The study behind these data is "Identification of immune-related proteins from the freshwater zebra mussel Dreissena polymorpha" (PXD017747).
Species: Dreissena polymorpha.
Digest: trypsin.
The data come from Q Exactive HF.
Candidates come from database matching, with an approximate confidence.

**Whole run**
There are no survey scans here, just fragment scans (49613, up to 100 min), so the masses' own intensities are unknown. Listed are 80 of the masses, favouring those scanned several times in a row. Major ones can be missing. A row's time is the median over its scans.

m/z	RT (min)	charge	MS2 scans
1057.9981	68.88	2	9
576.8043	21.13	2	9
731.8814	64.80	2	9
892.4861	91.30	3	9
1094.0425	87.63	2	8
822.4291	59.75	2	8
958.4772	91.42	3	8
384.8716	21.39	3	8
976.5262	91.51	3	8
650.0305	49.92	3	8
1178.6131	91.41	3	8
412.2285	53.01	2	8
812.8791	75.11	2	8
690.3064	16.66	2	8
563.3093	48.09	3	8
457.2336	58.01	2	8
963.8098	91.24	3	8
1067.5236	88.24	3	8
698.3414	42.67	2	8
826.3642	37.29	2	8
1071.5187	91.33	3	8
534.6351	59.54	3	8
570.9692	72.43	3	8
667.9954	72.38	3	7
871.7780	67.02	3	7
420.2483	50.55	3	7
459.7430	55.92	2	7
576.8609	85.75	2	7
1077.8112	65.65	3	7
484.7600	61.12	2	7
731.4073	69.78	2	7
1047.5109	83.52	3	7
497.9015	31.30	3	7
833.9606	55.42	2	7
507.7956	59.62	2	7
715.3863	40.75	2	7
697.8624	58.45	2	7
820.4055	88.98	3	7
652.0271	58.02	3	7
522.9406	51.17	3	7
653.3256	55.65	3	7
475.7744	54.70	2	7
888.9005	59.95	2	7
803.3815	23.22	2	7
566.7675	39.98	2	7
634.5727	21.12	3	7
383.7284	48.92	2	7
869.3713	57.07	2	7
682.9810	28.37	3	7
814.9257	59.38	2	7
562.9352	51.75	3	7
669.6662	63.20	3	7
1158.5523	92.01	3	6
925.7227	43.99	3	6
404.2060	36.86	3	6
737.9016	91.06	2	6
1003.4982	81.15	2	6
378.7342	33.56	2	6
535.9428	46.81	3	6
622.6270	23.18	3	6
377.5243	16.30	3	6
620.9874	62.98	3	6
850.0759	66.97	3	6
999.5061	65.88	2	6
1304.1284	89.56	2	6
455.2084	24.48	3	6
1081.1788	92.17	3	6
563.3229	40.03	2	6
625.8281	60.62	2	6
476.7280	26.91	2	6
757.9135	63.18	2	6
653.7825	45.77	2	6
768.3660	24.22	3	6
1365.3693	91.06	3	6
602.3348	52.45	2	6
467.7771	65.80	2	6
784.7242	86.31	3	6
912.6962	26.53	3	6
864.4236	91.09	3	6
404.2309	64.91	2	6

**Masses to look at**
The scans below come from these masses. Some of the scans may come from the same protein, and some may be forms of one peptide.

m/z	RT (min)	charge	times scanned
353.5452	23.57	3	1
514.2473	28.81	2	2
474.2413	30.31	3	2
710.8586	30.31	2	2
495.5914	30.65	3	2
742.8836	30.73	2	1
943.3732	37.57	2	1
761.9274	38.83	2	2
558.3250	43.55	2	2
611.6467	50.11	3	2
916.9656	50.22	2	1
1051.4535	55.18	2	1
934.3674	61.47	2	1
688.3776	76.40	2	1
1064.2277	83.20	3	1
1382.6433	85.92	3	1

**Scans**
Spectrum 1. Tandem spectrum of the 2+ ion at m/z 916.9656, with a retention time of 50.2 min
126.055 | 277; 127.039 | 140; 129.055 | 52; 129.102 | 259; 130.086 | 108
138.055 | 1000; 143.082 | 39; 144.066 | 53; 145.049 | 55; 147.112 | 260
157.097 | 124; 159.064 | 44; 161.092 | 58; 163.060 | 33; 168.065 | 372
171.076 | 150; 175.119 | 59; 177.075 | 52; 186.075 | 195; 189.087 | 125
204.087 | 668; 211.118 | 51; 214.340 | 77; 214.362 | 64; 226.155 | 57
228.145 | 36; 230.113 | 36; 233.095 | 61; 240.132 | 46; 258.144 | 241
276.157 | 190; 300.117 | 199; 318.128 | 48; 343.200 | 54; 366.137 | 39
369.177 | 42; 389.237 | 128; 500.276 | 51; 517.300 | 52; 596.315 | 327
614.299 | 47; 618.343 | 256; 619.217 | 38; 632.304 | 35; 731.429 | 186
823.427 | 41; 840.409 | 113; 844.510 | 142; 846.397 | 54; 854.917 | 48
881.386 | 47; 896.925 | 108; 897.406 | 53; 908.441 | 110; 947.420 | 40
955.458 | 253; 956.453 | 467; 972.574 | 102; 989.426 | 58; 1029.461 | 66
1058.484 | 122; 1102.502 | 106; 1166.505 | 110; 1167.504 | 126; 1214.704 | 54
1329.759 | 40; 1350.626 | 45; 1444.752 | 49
Assignments:
mz,ion
147.112,y1+
129.102,y1-H2O+
618.343,y5+
258.144,y2-H2O+
300.117,b3-H2O+
276.157,y2+
731.429,y6+
171.076,b2-H2O+
844.510,y7+
389.237,y3+
189.087,b2+
908.441,precursor-NH3++
130.086,y1-NH3+
1102.502,b10+
972.574,y8+
989.426,b9+
161.092,a2+
1214.704,y10+
343.200,int(LTQ)
517.300,y4+
500.276,y4-NH3+
1444.752,y12+
318.128,b3+
1329.759,y11+
619.217,b6+
Likeliest peptide: STEADDNKQLLTQLEK, probability 99%

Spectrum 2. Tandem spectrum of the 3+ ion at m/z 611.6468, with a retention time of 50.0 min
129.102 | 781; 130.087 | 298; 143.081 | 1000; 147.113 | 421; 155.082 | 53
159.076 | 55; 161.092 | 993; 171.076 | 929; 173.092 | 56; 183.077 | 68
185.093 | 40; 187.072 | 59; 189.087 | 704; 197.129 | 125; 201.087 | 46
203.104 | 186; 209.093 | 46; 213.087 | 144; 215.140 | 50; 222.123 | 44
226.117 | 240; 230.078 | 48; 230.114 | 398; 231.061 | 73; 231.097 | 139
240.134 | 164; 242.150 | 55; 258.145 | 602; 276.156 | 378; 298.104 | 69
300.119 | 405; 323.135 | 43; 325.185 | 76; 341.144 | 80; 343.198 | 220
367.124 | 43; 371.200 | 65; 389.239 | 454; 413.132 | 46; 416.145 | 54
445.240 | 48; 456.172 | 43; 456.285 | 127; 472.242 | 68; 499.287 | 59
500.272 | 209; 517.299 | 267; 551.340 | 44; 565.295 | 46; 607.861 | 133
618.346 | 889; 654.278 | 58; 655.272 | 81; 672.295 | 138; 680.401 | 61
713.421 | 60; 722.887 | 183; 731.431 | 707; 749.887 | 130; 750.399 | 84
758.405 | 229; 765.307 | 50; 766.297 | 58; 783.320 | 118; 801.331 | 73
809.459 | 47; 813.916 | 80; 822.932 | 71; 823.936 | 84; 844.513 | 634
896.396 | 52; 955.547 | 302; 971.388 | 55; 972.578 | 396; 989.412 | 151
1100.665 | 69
Same neutral mass as scan 1, in a different charge state and at about the same time. Shared peaks include that scan's y1+, y2+, y3+, y4+, y5+, y6+, y7+ and y8+.
Assignments:
mz,ion
161.092,a2+
171.076,b2-H2O+
618.346,y5+
129.102,y1-H2O+
731.431,y6+
189.087,b2+
844.513,y7+
258.145,y2-H2O+
389.239,y3+
147.113,y1+
300.119,b3-H2O+
230.114,int(TQ)
972.578,y8+
276.156,y2+
955.547,y8-NH3+
130.087,y1-NH3+
517.299,y4+
758.405,y13++
343.198,int(LTQ)
500.272,y4-NH3+
203.104,int(TE-CO)
722.887,y12++
989.412,b9+
213.087,int(TE-H2O)
231.097,int(TE)
607.861,y10++
749.887,y13-NH3++
456.285,int(QLLT)
197.129,int(LT-H2O)
813.916,y14-H2O++
325.185,int(LTQ-H2O)
231.061,int(DD)
822.932,y14++
1100.665,y9+
472.242,int(TQLE)
183.077,int(EA-H2O)
713.421,y6-H2O+
499.287,y4-H2O+
187.072,int(AD)
173.092,int(EA-CO)
242.150,int(QL)
159.076,int(AD-CO)
416.145,int(ADDN)
215.140,int(LT)
230.078,int(DN)
201.087,int(EA)
Likeliest peptide: STEADDNKQLLTQLEK, probability 99%

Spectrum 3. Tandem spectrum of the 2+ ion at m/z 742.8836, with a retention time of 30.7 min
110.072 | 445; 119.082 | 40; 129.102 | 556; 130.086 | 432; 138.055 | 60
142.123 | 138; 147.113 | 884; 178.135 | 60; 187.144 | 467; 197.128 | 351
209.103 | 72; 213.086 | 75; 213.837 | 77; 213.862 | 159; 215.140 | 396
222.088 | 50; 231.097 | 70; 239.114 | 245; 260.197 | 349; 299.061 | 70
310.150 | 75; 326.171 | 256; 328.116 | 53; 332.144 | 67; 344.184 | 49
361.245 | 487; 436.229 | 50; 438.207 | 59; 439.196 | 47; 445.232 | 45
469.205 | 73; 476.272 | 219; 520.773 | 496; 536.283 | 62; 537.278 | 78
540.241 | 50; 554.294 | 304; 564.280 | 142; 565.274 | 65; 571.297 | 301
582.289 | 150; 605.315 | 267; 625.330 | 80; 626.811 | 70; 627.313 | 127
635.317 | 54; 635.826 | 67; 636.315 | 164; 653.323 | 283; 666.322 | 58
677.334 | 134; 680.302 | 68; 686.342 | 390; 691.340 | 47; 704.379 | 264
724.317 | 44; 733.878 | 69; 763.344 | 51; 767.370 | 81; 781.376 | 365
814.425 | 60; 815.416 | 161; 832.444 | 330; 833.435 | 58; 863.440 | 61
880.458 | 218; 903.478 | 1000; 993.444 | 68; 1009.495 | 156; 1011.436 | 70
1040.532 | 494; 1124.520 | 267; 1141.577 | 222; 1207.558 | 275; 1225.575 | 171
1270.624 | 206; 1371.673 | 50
Assignments:
mz,ion
903.478,y8+
147.113,y1+
129.102,y1-H2O+
520.773,y9++
1040.532,y9+
361.245,y3+
187.144,a2+
110.072,imm. H
130.086,y1-NH3+
215.140,b2+
686.342,y12++
781.376,b7+
197.128,b2-H2O+
260.197,y2+
832.444,y7+
554.294,a5+
571.297,y10++
653.323,b6+
1207.558,b11-H2O+
605.315,y5+
1124.520,b10+
704.379,y6+
326.171,b3-H2O+
239.114,int(TH)
1141.577,y10+
476.272,y4+
880.458,b8+
1270.624,y11+
1225.575,b11+
815.416,y7-NH3+
1009.495,b9+
582.289,b5+
564.280,b5-H2O+
677.334,y12-H2O++
627.313,y11-NH3++
625.330,a6+
310.150,int(THA)
213.086,int(TE-H2O)
469.205,int(TETH)
209.103,int(HA)
626.811,y11-H2O++
231.097,int(TE)
733.878,precursor-H2O++
332.144,int(TET)
635.826,y11++
863.440,b8-NH3+
814.425,y7-H2O+
438.207,int(THAQ)
635.317,b6-H2O+
1371.673,y12+
436.229,int(HAQV)
344.184,b3+
439.196,int(ETHA)
445.232,b4+
Likeliest peptide: ITETHAQVEDTLK, probability 99%

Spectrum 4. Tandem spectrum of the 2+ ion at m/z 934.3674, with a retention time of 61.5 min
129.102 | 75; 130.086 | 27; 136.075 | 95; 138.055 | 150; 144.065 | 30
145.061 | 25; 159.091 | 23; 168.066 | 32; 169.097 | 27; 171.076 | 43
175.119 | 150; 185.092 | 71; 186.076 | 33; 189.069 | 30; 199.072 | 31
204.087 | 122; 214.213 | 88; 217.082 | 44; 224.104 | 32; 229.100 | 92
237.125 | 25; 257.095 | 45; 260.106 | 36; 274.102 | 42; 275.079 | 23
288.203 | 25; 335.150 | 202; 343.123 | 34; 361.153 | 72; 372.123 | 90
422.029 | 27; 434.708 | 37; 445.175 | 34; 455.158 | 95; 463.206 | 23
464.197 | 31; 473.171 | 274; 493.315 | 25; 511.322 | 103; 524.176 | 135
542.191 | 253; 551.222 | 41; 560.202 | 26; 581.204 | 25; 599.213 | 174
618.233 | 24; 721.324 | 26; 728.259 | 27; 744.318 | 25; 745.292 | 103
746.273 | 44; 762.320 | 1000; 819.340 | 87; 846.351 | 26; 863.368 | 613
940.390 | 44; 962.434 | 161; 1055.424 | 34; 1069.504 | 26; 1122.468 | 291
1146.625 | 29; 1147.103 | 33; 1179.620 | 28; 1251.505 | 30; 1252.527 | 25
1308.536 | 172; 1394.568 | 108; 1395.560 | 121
Assignments:
mz,ion
762.320,y6+
863.368,y7+
1122.468,y9+
473.171,b4+
542.191,b5-H2O+
335.150,y2+
599.213,b6-H2O+
1308.536,y11+
962.434,y8+
175.119,y1+
1395.560,y12+
745.292,y6-NH3+
455.158,b4-H2O+
229.100,a2+
372.123,b3+
361.153,int(C[Carbamidomethyl]VT)
257.095,b2+
746.273,b7+
217.082,int(DT)
274.102,int(SGE)
551.222,y4+
260.106,int(C[Carbamidomethyl]V)
445.175,a4+
199.072,int(DT-H2O)
464.197,y3+
1251.505,y10+
728.259,b7-H2O+
560.202,b5+
846.351,y7-NH3+
744.318,y6-H2O+
145.061,int(SG)
Likeliest peptide: C[Pyro-carbamidomethyl]IDTSGEC[Carbamidomethyl]VTPNSEC[Carbamidomethyl]R, probability 75%

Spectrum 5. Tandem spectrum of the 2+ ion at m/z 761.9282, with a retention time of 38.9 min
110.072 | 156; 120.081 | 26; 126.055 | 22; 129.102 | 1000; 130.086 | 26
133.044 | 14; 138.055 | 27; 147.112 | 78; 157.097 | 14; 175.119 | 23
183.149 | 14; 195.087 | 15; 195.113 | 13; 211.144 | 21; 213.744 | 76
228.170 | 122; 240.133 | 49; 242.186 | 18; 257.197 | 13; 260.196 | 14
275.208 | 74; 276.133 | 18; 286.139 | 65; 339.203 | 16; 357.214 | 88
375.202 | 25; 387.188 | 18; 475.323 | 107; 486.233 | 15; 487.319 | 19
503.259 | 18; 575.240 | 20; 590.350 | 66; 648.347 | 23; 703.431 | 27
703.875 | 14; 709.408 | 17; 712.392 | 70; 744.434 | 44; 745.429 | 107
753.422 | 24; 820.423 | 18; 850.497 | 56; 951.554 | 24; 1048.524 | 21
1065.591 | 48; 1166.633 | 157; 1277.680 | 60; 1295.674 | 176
Assignments:
mz,ion
129.102,y1-H2O+
1295.674,y11+
1166.633,y10+
228.170,b2+
475.323,y4+
357.214,b3+
147.112,y1+
275.208,y2+
712.392,y12++
590.350,y5+
1277.680,y11-H2O+
850.497,y7+
1065.591,y9+
703.431,y6+
130.086,y1-NH3+
120.081,imm. F
951.554,y8+
753.422,precursor-NH3++
648.347,y11++
1048.524,b9+
211.144,b2-NH3+
820.423,b7+
242.186,int(LK)
339.203,b3-H2O+
703.875,y12-NH3++
257.197,y2-H2O+
Likeliest peptide: VKETNTFIDSLKK, probability 99%

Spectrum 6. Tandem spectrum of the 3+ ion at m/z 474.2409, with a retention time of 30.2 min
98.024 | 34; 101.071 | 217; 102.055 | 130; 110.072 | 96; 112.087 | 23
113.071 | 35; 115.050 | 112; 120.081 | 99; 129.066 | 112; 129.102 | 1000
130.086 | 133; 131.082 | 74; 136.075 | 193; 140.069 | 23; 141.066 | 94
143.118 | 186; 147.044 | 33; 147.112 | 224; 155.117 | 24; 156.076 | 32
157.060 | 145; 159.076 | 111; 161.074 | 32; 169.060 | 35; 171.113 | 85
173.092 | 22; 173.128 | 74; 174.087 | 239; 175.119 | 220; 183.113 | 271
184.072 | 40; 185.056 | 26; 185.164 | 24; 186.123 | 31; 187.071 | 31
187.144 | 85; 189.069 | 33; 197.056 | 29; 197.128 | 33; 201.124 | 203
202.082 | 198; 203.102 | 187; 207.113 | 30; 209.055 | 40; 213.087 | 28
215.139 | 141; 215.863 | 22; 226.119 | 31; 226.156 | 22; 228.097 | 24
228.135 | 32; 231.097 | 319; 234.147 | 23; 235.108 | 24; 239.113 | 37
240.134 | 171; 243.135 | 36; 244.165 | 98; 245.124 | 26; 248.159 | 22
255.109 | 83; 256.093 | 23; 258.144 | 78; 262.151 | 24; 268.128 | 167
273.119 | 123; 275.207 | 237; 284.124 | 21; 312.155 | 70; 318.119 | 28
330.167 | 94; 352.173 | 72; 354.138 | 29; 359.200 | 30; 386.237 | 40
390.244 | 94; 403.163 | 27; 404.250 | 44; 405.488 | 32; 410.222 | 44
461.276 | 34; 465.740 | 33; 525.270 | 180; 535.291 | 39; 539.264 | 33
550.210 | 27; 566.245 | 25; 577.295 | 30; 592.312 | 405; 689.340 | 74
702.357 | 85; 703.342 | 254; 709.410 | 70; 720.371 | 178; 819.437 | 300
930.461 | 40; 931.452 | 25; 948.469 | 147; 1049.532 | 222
Assignments:
mz,ion
129.102,y1-H2O+
592.312,y5+
819.437,y7+
703.342,y6-NH3+
174.087,a2+
275.207,y2+
147.112,y1+
1049.532,y9+
101.071,imm. Q
202.082,b2+
525.270,y9++
720.371,y6+
240.134,int(SAV-H2O)
130.086,y1-NH3+
102.055,imm. E
273.119,b3+
330.167,int(VTE)
702.357,y6-H2O+
255.109,b3-H2O+
258.144,int(SAV)
352.173,y6-NH3++
312.155,int(VTE-H2O)
410.222,y7++
404.250,y3+
184.072,b2-H2O+
386.237,y3-H2O+
930.461,y8-H2O+
535.291,y4+
465.740,y8-H2O++
185.056,b2-NH3+
245.124,a3+
931.452,y8-NH3+
256.093,b3-NH3+
Likeliest peptide: NSAVTEVQGMEKK, probability 99%

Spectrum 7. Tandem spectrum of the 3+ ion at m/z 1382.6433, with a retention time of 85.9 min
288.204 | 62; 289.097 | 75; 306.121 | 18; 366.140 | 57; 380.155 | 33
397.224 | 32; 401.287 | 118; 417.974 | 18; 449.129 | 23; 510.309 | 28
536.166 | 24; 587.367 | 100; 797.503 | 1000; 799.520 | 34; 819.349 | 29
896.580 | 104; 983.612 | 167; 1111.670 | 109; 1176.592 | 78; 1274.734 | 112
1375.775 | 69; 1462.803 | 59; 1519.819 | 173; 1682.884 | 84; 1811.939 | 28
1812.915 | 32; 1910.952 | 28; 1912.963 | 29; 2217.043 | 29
Assignments:
mz,ion
797.503,y6+
1519.819,y13+
983.612,y8+
401.287,y3+
1274.734,y10+
1111.670,y9+
896.580,y7+
587.367,y4+
1682.884,y14+
289.097,b2+
1375.775,y11+
288.204,y2+
1462.803,y12+
397.224,int(PLW)
2217.043,y19+
1912.963,y16+
819.349,b7+
1811.939,y15+
510.309,int(PLWI)
536.166,b4+
449.129,b3+
Likeliest peptide: C[Carbamidomethyl]QC[Carbamidomethyl]SLGLSYNLGTQSC[Carbamidomethyl]VGSC[Carbamidomethyl]TEYGSTYQSVPLWIIR as its M+1 isotope, probability 95%

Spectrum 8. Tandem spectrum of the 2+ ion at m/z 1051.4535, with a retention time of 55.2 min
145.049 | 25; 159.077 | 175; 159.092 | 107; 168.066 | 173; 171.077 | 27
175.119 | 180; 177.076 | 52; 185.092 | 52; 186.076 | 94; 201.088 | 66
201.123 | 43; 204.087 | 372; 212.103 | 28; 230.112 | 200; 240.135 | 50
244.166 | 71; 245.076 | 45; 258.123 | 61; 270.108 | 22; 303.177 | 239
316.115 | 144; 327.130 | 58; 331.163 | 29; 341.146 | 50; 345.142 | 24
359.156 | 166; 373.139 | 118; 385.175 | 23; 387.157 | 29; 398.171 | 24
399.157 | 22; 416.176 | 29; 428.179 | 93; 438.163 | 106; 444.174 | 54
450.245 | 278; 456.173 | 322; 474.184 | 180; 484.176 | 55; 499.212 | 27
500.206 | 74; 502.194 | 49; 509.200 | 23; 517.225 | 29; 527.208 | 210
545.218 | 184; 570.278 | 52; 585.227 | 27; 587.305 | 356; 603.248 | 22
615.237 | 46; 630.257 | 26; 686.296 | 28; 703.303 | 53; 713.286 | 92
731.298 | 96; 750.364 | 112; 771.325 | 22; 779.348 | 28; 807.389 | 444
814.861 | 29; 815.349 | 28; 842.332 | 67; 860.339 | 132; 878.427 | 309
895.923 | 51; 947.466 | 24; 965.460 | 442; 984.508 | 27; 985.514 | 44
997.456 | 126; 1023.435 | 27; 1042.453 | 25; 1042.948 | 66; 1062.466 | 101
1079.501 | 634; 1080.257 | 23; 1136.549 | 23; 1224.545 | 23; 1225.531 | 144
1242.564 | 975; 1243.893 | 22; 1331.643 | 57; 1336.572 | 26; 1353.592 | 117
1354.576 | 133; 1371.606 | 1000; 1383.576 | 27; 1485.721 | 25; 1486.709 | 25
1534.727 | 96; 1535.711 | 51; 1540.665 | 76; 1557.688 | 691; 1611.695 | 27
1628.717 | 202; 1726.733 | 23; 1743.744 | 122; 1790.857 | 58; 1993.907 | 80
Assignments:
mz,ion
1371.606,y11+
1242.564,y10+
1557.688,y12+
1079.501,y9+
807.389,y6+
965.460,y8+
587.305,y4+
456.173,b5-H2O+
878.427,y7+
450.245,y3+
303.177,y2+
527.208,b6-H2O+
1628.717,y13+
230.112,b3+
545.218,b6+
474.184,b5+
175.119,y1+
159.077,b2+
359.156,b4+
316.115,int(AED)
1225.531,y10-NH3+
1354.576,y11-NH3+
860.339,b8+
1743.744,y14+
1353.592,y11-H2O+
750.364,y5+
159.092,imm. W
1062.466,y9-NH3+
731.298,b7+
713.286,b7-H2O+
1540.665,y12-NH3+
842.332,b8-H2O+
201.088,int(AE)
1042.948,precursor-NH3++
258.123,int(AW)
703.303,a7+
570.278,y4-NH3+
341.146,b4-H2O+
502.194,int(EDAW)
245.076,int(ED)
331.163,a4+
814.861,y13++
517.225,a6+
779.348,y12++
212.103,b3-H2O+
1611.695,y13-NH3+
1042.453,precursor-H2O++
1726.733,y14-NH3+
1224.545,y10-H2O+
Likeliest peptide: TGAEDAWEYNSAGYHFQR, probability 99%

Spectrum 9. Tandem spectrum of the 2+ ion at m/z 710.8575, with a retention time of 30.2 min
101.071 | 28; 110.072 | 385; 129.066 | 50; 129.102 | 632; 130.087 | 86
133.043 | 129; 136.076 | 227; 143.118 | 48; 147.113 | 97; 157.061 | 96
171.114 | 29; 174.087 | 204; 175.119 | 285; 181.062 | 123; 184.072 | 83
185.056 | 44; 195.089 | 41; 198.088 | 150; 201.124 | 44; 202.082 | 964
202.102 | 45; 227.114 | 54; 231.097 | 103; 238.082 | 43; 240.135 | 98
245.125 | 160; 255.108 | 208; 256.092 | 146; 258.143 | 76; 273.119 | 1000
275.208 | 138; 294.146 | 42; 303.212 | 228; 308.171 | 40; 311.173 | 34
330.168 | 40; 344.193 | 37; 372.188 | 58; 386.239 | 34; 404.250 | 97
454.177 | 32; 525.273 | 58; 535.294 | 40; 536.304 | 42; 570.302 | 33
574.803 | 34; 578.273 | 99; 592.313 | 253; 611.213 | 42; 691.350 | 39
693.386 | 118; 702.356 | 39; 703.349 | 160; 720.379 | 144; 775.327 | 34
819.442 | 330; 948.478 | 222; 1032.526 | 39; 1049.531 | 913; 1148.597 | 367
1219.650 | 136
Same neutral mass as scan 6, in a different charge state and at about the same time. Recurring here: that scan's y2+, y3+, y4+, y5+, y6+, y7+, y9+ and y9++.
Assignments:
mz,ion
273.119,b3+
202.082,b2+
1049.531,y9+
129.102,y1-H2O+
1148.597,y10+
819.442,y7+
592.313,y5+
948.478,y8+
255.108,b3-H2O+
174.087,a2+
245.125,a3+
703.349,y6-NH3+
256.092,b3-NH3+
720.379,y6+
275.208,y2+
1219.650,y11+
231.097,int(TE)
240.135,int(EK-H2O)
147.113,y1+
404.250,y3+
130.087,y1-NH3+
184.072,b2-H2O+
258.143,int(EK)
372.188,b4+
525.273,y9++
143.118,int(AV-CO)
185.056,b2-NH3+
201.124,int(VT)
330.168,int(VTE)
535.294,y4+
344.193,a4+
386.239,y3-H2O+
574.803,y10++
171.114,int(AV)
101.071,imm. Q
Likeliest peptide: NSAVTEVQGMEKK, probability 99%

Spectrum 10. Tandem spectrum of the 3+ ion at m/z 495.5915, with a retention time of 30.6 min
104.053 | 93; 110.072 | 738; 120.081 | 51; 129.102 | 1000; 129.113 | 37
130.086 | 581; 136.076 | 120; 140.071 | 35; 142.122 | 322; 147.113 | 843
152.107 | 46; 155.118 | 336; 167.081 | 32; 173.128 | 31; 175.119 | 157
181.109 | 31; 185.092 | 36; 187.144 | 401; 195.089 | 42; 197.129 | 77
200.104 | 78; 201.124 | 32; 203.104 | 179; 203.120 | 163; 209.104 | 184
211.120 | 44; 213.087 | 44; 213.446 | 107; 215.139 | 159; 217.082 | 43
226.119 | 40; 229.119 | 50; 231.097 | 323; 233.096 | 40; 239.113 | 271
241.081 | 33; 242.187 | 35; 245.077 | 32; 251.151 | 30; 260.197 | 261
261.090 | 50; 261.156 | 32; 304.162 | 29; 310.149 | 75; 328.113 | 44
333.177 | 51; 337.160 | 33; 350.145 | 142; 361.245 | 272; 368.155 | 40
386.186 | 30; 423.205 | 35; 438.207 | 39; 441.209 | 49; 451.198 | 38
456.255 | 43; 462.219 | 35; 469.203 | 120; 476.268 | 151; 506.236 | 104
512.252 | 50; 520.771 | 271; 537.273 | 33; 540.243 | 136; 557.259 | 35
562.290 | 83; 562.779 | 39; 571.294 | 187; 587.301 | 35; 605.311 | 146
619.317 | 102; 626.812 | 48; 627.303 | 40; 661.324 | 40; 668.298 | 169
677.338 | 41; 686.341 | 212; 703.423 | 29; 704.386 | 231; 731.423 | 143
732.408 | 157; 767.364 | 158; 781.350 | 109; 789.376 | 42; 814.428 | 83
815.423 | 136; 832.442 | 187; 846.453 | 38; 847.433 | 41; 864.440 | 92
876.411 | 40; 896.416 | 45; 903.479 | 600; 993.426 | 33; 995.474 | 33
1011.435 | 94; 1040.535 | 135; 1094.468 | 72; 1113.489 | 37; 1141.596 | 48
Same neutral mass as scan 3, in a different charge state and at about the same time. The peaks in common include that scan's y6+, y7+, y8+, y9+, y9++, y10+, y10++ and y12++.
Assignments:
mz,ion
129.102,y1-H2O+
147.113,y1+
110.072,imm. H
903.479,y8+
130.086,y1-NH3+
187.144,a2+
231.097,int(TE)
361.245,y3+
520.771,y9++
239.113,int(TH)
260.197,y2+
704.386,y6+
686.341,y12++
571.294,y10++
832.442,y7+
209.104,int(HA)
203.104,int(TE-CO)
215.139,b2+
476.268,y4+
605.311,y5+
350.145,int(ETH-H2O)
1040.535,y9+
469.203,int(TETH)
814.428,y7-H2O+
562.290,y10-H2O++
200.104,int(AQ)
197.129,b2-H2O+
310.149,int(THA)
229.119,int(VE)
626.812,y11-H2O++
1141.596,y10+
211.120,int(TH-CO)
213.087,int(TE-H2O)
217.082,int(DT)
677.338,y12-H2O++
368.155,int(ETH)
627.303,y11-NH3++
661.324,b12-NH3++
438.207,int(THAQ)
562.779,y10-NH3++
587.301,y5-H2O+
242.187,y2-H2O+
337.160,int(HAQ)
201.124,int(VE-CO)
245.077,int(ED)
181.109,int(HA-CO)
Likeliest peptide: ITETHAQVEDTLK, probability 99%

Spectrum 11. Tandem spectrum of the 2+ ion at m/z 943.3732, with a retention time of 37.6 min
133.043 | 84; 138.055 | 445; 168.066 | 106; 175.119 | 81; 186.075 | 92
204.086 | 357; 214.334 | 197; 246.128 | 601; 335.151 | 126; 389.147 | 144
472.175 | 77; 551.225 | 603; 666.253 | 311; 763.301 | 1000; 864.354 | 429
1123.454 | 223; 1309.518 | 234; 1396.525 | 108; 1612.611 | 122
Assignments:
mz,ion
763.301,b7+
551.225,y4+
246.128,a2+
864.354,y7+
666.253,y5+
1309.518,y11+
1123.454,b10+
389.147,b3+
335.151,y2+
1612.611,y14+
133.043,a1+
175.119,y1+
Likeliest peptide: C[Carbamidomethyl]IDTSGEC[Carbamidomethyl]VTPN[Deamidated]SEC[Carbamidomethyl]R, probability 99%

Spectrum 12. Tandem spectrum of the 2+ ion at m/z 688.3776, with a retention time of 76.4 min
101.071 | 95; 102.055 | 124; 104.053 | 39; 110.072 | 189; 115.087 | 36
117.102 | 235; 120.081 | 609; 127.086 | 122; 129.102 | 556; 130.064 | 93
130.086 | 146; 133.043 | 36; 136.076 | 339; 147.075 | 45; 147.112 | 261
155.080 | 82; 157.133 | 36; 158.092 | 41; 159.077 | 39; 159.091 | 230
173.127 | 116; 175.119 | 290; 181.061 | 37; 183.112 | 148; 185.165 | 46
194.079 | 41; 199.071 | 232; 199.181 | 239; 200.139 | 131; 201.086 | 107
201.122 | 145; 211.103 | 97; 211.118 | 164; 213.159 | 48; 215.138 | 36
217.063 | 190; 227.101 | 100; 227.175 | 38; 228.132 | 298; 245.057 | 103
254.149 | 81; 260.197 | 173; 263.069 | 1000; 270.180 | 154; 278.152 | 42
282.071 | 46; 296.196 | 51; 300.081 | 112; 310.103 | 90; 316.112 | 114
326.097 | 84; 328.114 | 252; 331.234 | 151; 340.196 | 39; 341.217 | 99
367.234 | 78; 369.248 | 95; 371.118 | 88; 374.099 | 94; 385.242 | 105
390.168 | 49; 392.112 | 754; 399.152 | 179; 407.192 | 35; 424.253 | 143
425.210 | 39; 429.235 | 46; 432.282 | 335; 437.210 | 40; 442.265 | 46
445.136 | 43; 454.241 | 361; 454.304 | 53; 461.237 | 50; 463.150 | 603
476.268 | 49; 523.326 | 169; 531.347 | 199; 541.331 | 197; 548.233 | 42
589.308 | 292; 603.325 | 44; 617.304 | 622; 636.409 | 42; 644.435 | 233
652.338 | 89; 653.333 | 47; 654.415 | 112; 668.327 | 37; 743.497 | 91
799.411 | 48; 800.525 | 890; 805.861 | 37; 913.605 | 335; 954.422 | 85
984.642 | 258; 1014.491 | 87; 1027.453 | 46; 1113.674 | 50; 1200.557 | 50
Assignments:
mz,ion
263.069,b2+
800.525,y8+
392.112,b3+
463.150,b4+
129.102,y1-H2O+
913.605,y9+
432.282,y4+
147.112,y1+
984.642,y10+
328.114,b3-CH4SO+
644.435,y6+
199.071,b2-CH4SO+
531.347,y5+
399.152,b4-CH4SO+
260.197,y2+
270.180,int(IGV)
331.234,y3+
130.086,y1-NH3+
102.055,imm. E
316.112,int(DEA)
385.242,int(IVTA)
245.057,b2-H2O+
341.217,int(AIGV)
369.248,int(GVIV)
374.099,b3-H2O+
743.497,y7+
1113.674,y11+
445.136,b4-H2O+
104.053,imm. M
668.327,b7-CH4SO+
Likeliest peptide: M[Oxidation]DEAIGVIVTAIK, probability 99%

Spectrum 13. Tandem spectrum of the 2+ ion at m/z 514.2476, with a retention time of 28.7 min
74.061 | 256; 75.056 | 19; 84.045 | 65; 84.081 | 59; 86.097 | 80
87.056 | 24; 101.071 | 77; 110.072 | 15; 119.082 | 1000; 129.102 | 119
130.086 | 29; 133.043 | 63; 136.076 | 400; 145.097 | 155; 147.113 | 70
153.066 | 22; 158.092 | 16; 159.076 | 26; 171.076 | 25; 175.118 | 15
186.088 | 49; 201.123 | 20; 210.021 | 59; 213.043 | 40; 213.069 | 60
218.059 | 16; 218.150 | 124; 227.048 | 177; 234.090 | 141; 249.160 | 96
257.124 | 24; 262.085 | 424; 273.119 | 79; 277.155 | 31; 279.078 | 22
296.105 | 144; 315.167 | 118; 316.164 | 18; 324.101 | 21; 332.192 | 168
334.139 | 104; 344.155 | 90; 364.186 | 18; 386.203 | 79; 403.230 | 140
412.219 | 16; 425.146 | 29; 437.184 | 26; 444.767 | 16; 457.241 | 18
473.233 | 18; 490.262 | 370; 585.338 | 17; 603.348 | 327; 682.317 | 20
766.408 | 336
Assignments:
mz,ion
262.085,b2+
136.076,imm. Y
490.262,y5+
766.408,y7+
603.348,y6+
74.061,a1+
332.192,y3+
296.105,int(C[Carbamidomethyl]Y-CO)
234.090,a2+
403.230,y4+
218.150,y2+
129.102,y1-H2O+
315.167,y3-NH3+
249.160,int(YL-CO)
344.155,int(SANA)
86.097,imm. L/I
273.119,int(SAN)
386.203,y4-NH3+
147.113,y1+
133.043,imm. C(cam)
84.081,imm. K-NH3
186.088,int(AN)
277.155,int(YL)
130.086,y1-NH3+
425.146,b3+
159.076,int(SA)
437.184,int(C[Carbamidomethyl]YL)
257.124,int(ANA)
87.056,imm. N
324.101,int(C[Carbamidomethyl]Y)
201.123,y2-NH3+
473.233,y5-NH3+
364.186,int(YLS)
585.338,y6-H2O+
158.092,int(AN-CO)
Likeliest peptide: TC[Carbamidomethyl]YLSANAK, probability 99%

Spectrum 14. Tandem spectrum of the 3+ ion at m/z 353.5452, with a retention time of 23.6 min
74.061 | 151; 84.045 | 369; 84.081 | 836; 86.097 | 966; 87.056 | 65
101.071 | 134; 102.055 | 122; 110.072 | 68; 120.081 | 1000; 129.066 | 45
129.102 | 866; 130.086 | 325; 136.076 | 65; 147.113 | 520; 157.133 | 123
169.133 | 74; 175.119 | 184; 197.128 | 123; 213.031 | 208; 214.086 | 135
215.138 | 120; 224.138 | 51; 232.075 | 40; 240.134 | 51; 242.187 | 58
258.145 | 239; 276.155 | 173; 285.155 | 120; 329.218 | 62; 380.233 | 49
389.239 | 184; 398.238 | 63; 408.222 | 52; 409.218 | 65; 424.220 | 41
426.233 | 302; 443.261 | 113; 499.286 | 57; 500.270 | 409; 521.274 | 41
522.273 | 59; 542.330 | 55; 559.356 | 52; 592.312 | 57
Assignments:
mz,ion
86.097,imm. L/I
129.102,y1-H2O+
84.081,imm. K-NH3
147.113,y1+
500.270,y4-NH3+
84.045,imm. E-H2O
130.086,y1-NH3+
426.233,b4-NH3+
258.145,y2-H2O+
389.239,y3+
276.155,y2+
74.061,y1++
101.071,imm. Q
102.055,imm. E
443.261,b4+
87.056,imm. N
329.218,b3+
242.187,b2+
499.286,y4-H2O+
542.330,b5+
Likeliest peptide: KLSNVQLEK, probability 99%

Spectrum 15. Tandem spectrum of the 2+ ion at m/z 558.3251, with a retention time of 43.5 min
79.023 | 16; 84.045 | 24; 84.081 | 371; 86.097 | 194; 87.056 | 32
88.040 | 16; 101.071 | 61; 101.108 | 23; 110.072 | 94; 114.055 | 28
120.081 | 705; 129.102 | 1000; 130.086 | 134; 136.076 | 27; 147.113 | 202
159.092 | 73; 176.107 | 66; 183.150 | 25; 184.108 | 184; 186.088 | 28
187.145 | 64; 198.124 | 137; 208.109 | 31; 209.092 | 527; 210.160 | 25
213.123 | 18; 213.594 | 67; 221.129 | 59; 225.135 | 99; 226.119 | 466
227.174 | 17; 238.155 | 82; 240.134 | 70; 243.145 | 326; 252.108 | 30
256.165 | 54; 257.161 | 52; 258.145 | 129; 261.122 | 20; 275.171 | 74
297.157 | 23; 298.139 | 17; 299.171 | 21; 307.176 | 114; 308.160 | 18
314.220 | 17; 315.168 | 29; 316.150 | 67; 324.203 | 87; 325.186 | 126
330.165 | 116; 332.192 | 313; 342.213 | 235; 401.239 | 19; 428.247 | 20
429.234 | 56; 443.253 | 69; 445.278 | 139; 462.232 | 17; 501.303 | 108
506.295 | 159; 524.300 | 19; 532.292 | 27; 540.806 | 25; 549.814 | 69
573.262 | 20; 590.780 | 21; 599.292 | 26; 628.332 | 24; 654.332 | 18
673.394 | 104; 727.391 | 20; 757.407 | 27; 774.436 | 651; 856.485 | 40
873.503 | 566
Assignments:
mz,ion
129.102,y1-H2O+
774.436,y7+
873.503,y8+
226.119,b2-NH3+
84.081,imm. K-NH3
243.145,b2+
332.192,y3+
342.213,b3+
147.113,y1+
86.097,imm. L/I
445.278,y4+
130.086,y1-NH3+
258.145,y2-NH3+
325.186,b3-NH3+
330.165,int(TDL)
501.303,y9++
673.394,y6+
225.135,b2-H2O+
324.203,b3-H2O+
275.171,y2+
443.253,int(TDLL)
549.814,precursor-NH3++
316.150,int(VTD)
101.071,imm. Q
429.234,int(VTDL)
257.161,y2-H2O+
856.485,y8-NH3+
87.056,a1+
315.168,y3-NH3+
186.088,int(GQ)
757.407,y7-NH3+
84.045,imm. Q-NH3
101.108,imm. K
299.171,int(LGQ)
428.247,y4-NH3+
314.220,a3+
298.139,int(VTD-H2O)
227.174,int(LL)
88.040,imm. D
Likeliest peptide: NKVTDLLGQK, probability 99%

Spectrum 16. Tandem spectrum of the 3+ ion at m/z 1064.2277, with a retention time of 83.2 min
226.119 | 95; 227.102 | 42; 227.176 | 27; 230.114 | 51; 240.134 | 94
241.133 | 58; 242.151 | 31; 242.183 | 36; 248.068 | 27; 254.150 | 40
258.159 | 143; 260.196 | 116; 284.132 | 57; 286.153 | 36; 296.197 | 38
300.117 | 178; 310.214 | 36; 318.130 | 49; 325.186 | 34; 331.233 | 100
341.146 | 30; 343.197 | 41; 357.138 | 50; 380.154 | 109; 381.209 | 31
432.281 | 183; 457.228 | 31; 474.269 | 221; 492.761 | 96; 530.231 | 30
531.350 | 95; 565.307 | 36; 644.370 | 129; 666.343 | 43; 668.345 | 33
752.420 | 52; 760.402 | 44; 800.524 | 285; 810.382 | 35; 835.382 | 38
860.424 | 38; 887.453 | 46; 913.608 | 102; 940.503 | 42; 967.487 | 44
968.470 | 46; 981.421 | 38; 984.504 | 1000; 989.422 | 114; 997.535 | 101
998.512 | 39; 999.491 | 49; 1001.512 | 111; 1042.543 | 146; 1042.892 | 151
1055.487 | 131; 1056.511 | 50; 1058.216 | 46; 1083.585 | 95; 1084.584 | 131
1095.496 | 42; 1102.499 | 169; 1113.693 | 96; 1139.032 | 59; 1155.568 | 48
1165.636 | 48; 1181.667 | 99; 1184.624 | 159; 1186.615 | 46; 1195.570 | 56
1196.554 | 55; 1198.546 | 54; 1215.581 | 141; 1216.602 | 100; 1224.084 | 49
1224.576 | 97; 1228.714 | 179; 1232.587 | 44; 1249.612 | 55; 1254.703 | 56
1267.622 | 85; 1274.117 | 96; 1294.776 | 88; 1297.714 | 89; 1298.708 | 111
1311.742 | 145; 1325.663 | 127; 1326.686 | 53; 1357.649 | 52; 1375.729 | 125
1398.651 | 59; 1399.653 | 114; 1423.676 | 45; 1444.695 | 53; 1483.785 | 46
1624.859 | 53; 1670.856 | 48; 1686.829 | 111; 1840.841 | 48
Assignments:
mz,ion
800.524,y8+
432.281,y4+
1228.714,y12+
300.117,b3-H2O+
1102.499,b10+
1215.581,b11+
1375.729,y13+
260.196,y2+
989.422,b9+
1686.829,b15+
913.608,y9+
331.233,y3+
1224.576,b22++ isotope
1113.693,y11+
531.350,y5+
1139.032,b20++
1195.570,b21++
1198.546,b11-NH3+
1444.695,b13+
752.420,y14++
1224.084,b22++
318.130,b3+
1058.216,precursor-NH3+++
343.197,int(LTQ)
325.186,int(LTQ-H2O)
242.151,int(AIG)
Likeliest peptide: STEADDNKQLLTQLEKM[Oxidation]DEAIGVIVTAIK as its M+1 isotope, probability 99%

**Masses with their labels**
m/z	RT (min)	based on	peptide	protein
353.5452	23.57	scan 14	KLSNVQLEK	Apple domain-containing protein (A0A9D4BQ93)
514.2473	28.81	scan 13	TC[Carbamidomethyl]YLSANAK	Apple domain-containing protein (A0A9D4BQ93)
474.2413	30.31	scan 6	NSAVTEVQGMEKK	Apple domain-containing protein (A0A9D4BQ93)
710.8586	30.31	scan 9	NSAVTEVQGMEKK	Apple domain-containing protein (A0A9D4BQ93)
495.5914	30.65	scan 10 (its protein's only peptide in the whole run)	ITETHAQVEDTLK	Uncharacterized protein (A0A9D4GFB3) (rests on one peptide)
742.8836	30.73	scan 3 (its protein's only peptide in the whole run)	ITETHAQVEDTLK	Uncharacterized protein (A0A9D4GFB3) (rests on one peptide)
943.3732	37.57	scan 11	C[Carbamidomethyl]IDTSGEC[Carbamidomethyl]VTPN[Deamidated]SEC[Carbamidomethyl]R	Apple domain-containing protein (A0A9D4BQ93)
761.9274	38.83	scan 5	VKETNTFIDSLKK	a variant or close relative of Apple domain-containing protein (A0A9D4BQ93)
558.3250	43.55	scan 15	NKVTDLLGQK	Apple domain-containing protein (A0A9D4BQ93)
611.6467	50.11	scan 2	STEADDNKQLLTQLEK	Apple domain-containing protein (A0A9D4BQ93)
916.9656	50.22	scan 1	STEADDNKQLLTQLEK	Apple domain-containing protein (A0A9D4BQ93)
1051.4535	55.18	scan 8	TGAEDAWEYNSAGYHFQR	Apple domain-containing protein (A0A9D4BQ93)
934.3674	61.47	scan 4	C[Pyro-carbamidomethyl]IDTSGEC[Carbamidomethyl]VTPNSEC[Carbamidomethyl]R (uncertain)	Apple domain-containing protein (A0A9D4BQ93), if the peptide is right
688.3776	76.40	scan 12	M[Oxidation]DEAIGVIVTAIK	Apple domain-containing protein (A0A9D4BQ93)
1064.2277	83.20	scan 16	STEADDNKQLLTQLEKM[Oxidation]DEAIGVIVTAIK as its M+1 isotope	Apple domain-containing protein (A0A9D4BQ93)
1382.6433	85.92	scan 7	C[Carbamidomethyl]QC[Carbamidomethyl]SLGLSYNLGTQSC[Carbamidomethyl]VGSC[Carbamidomethyl]TEYGSTYQSVPLWIIR as its M+1 isotope	Apple domain-containing protein (A0A9D4BQ93)

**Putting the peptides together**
- Scans 1, 2, 5, 6, 7, 8, 9, 11, 12, 13, 14, 15 and 16: 11 peptides of Apple domain-containing protein (DPMN_079642, A0A9D4BQ93) or of its close relatives. Scan 4 may belong here too.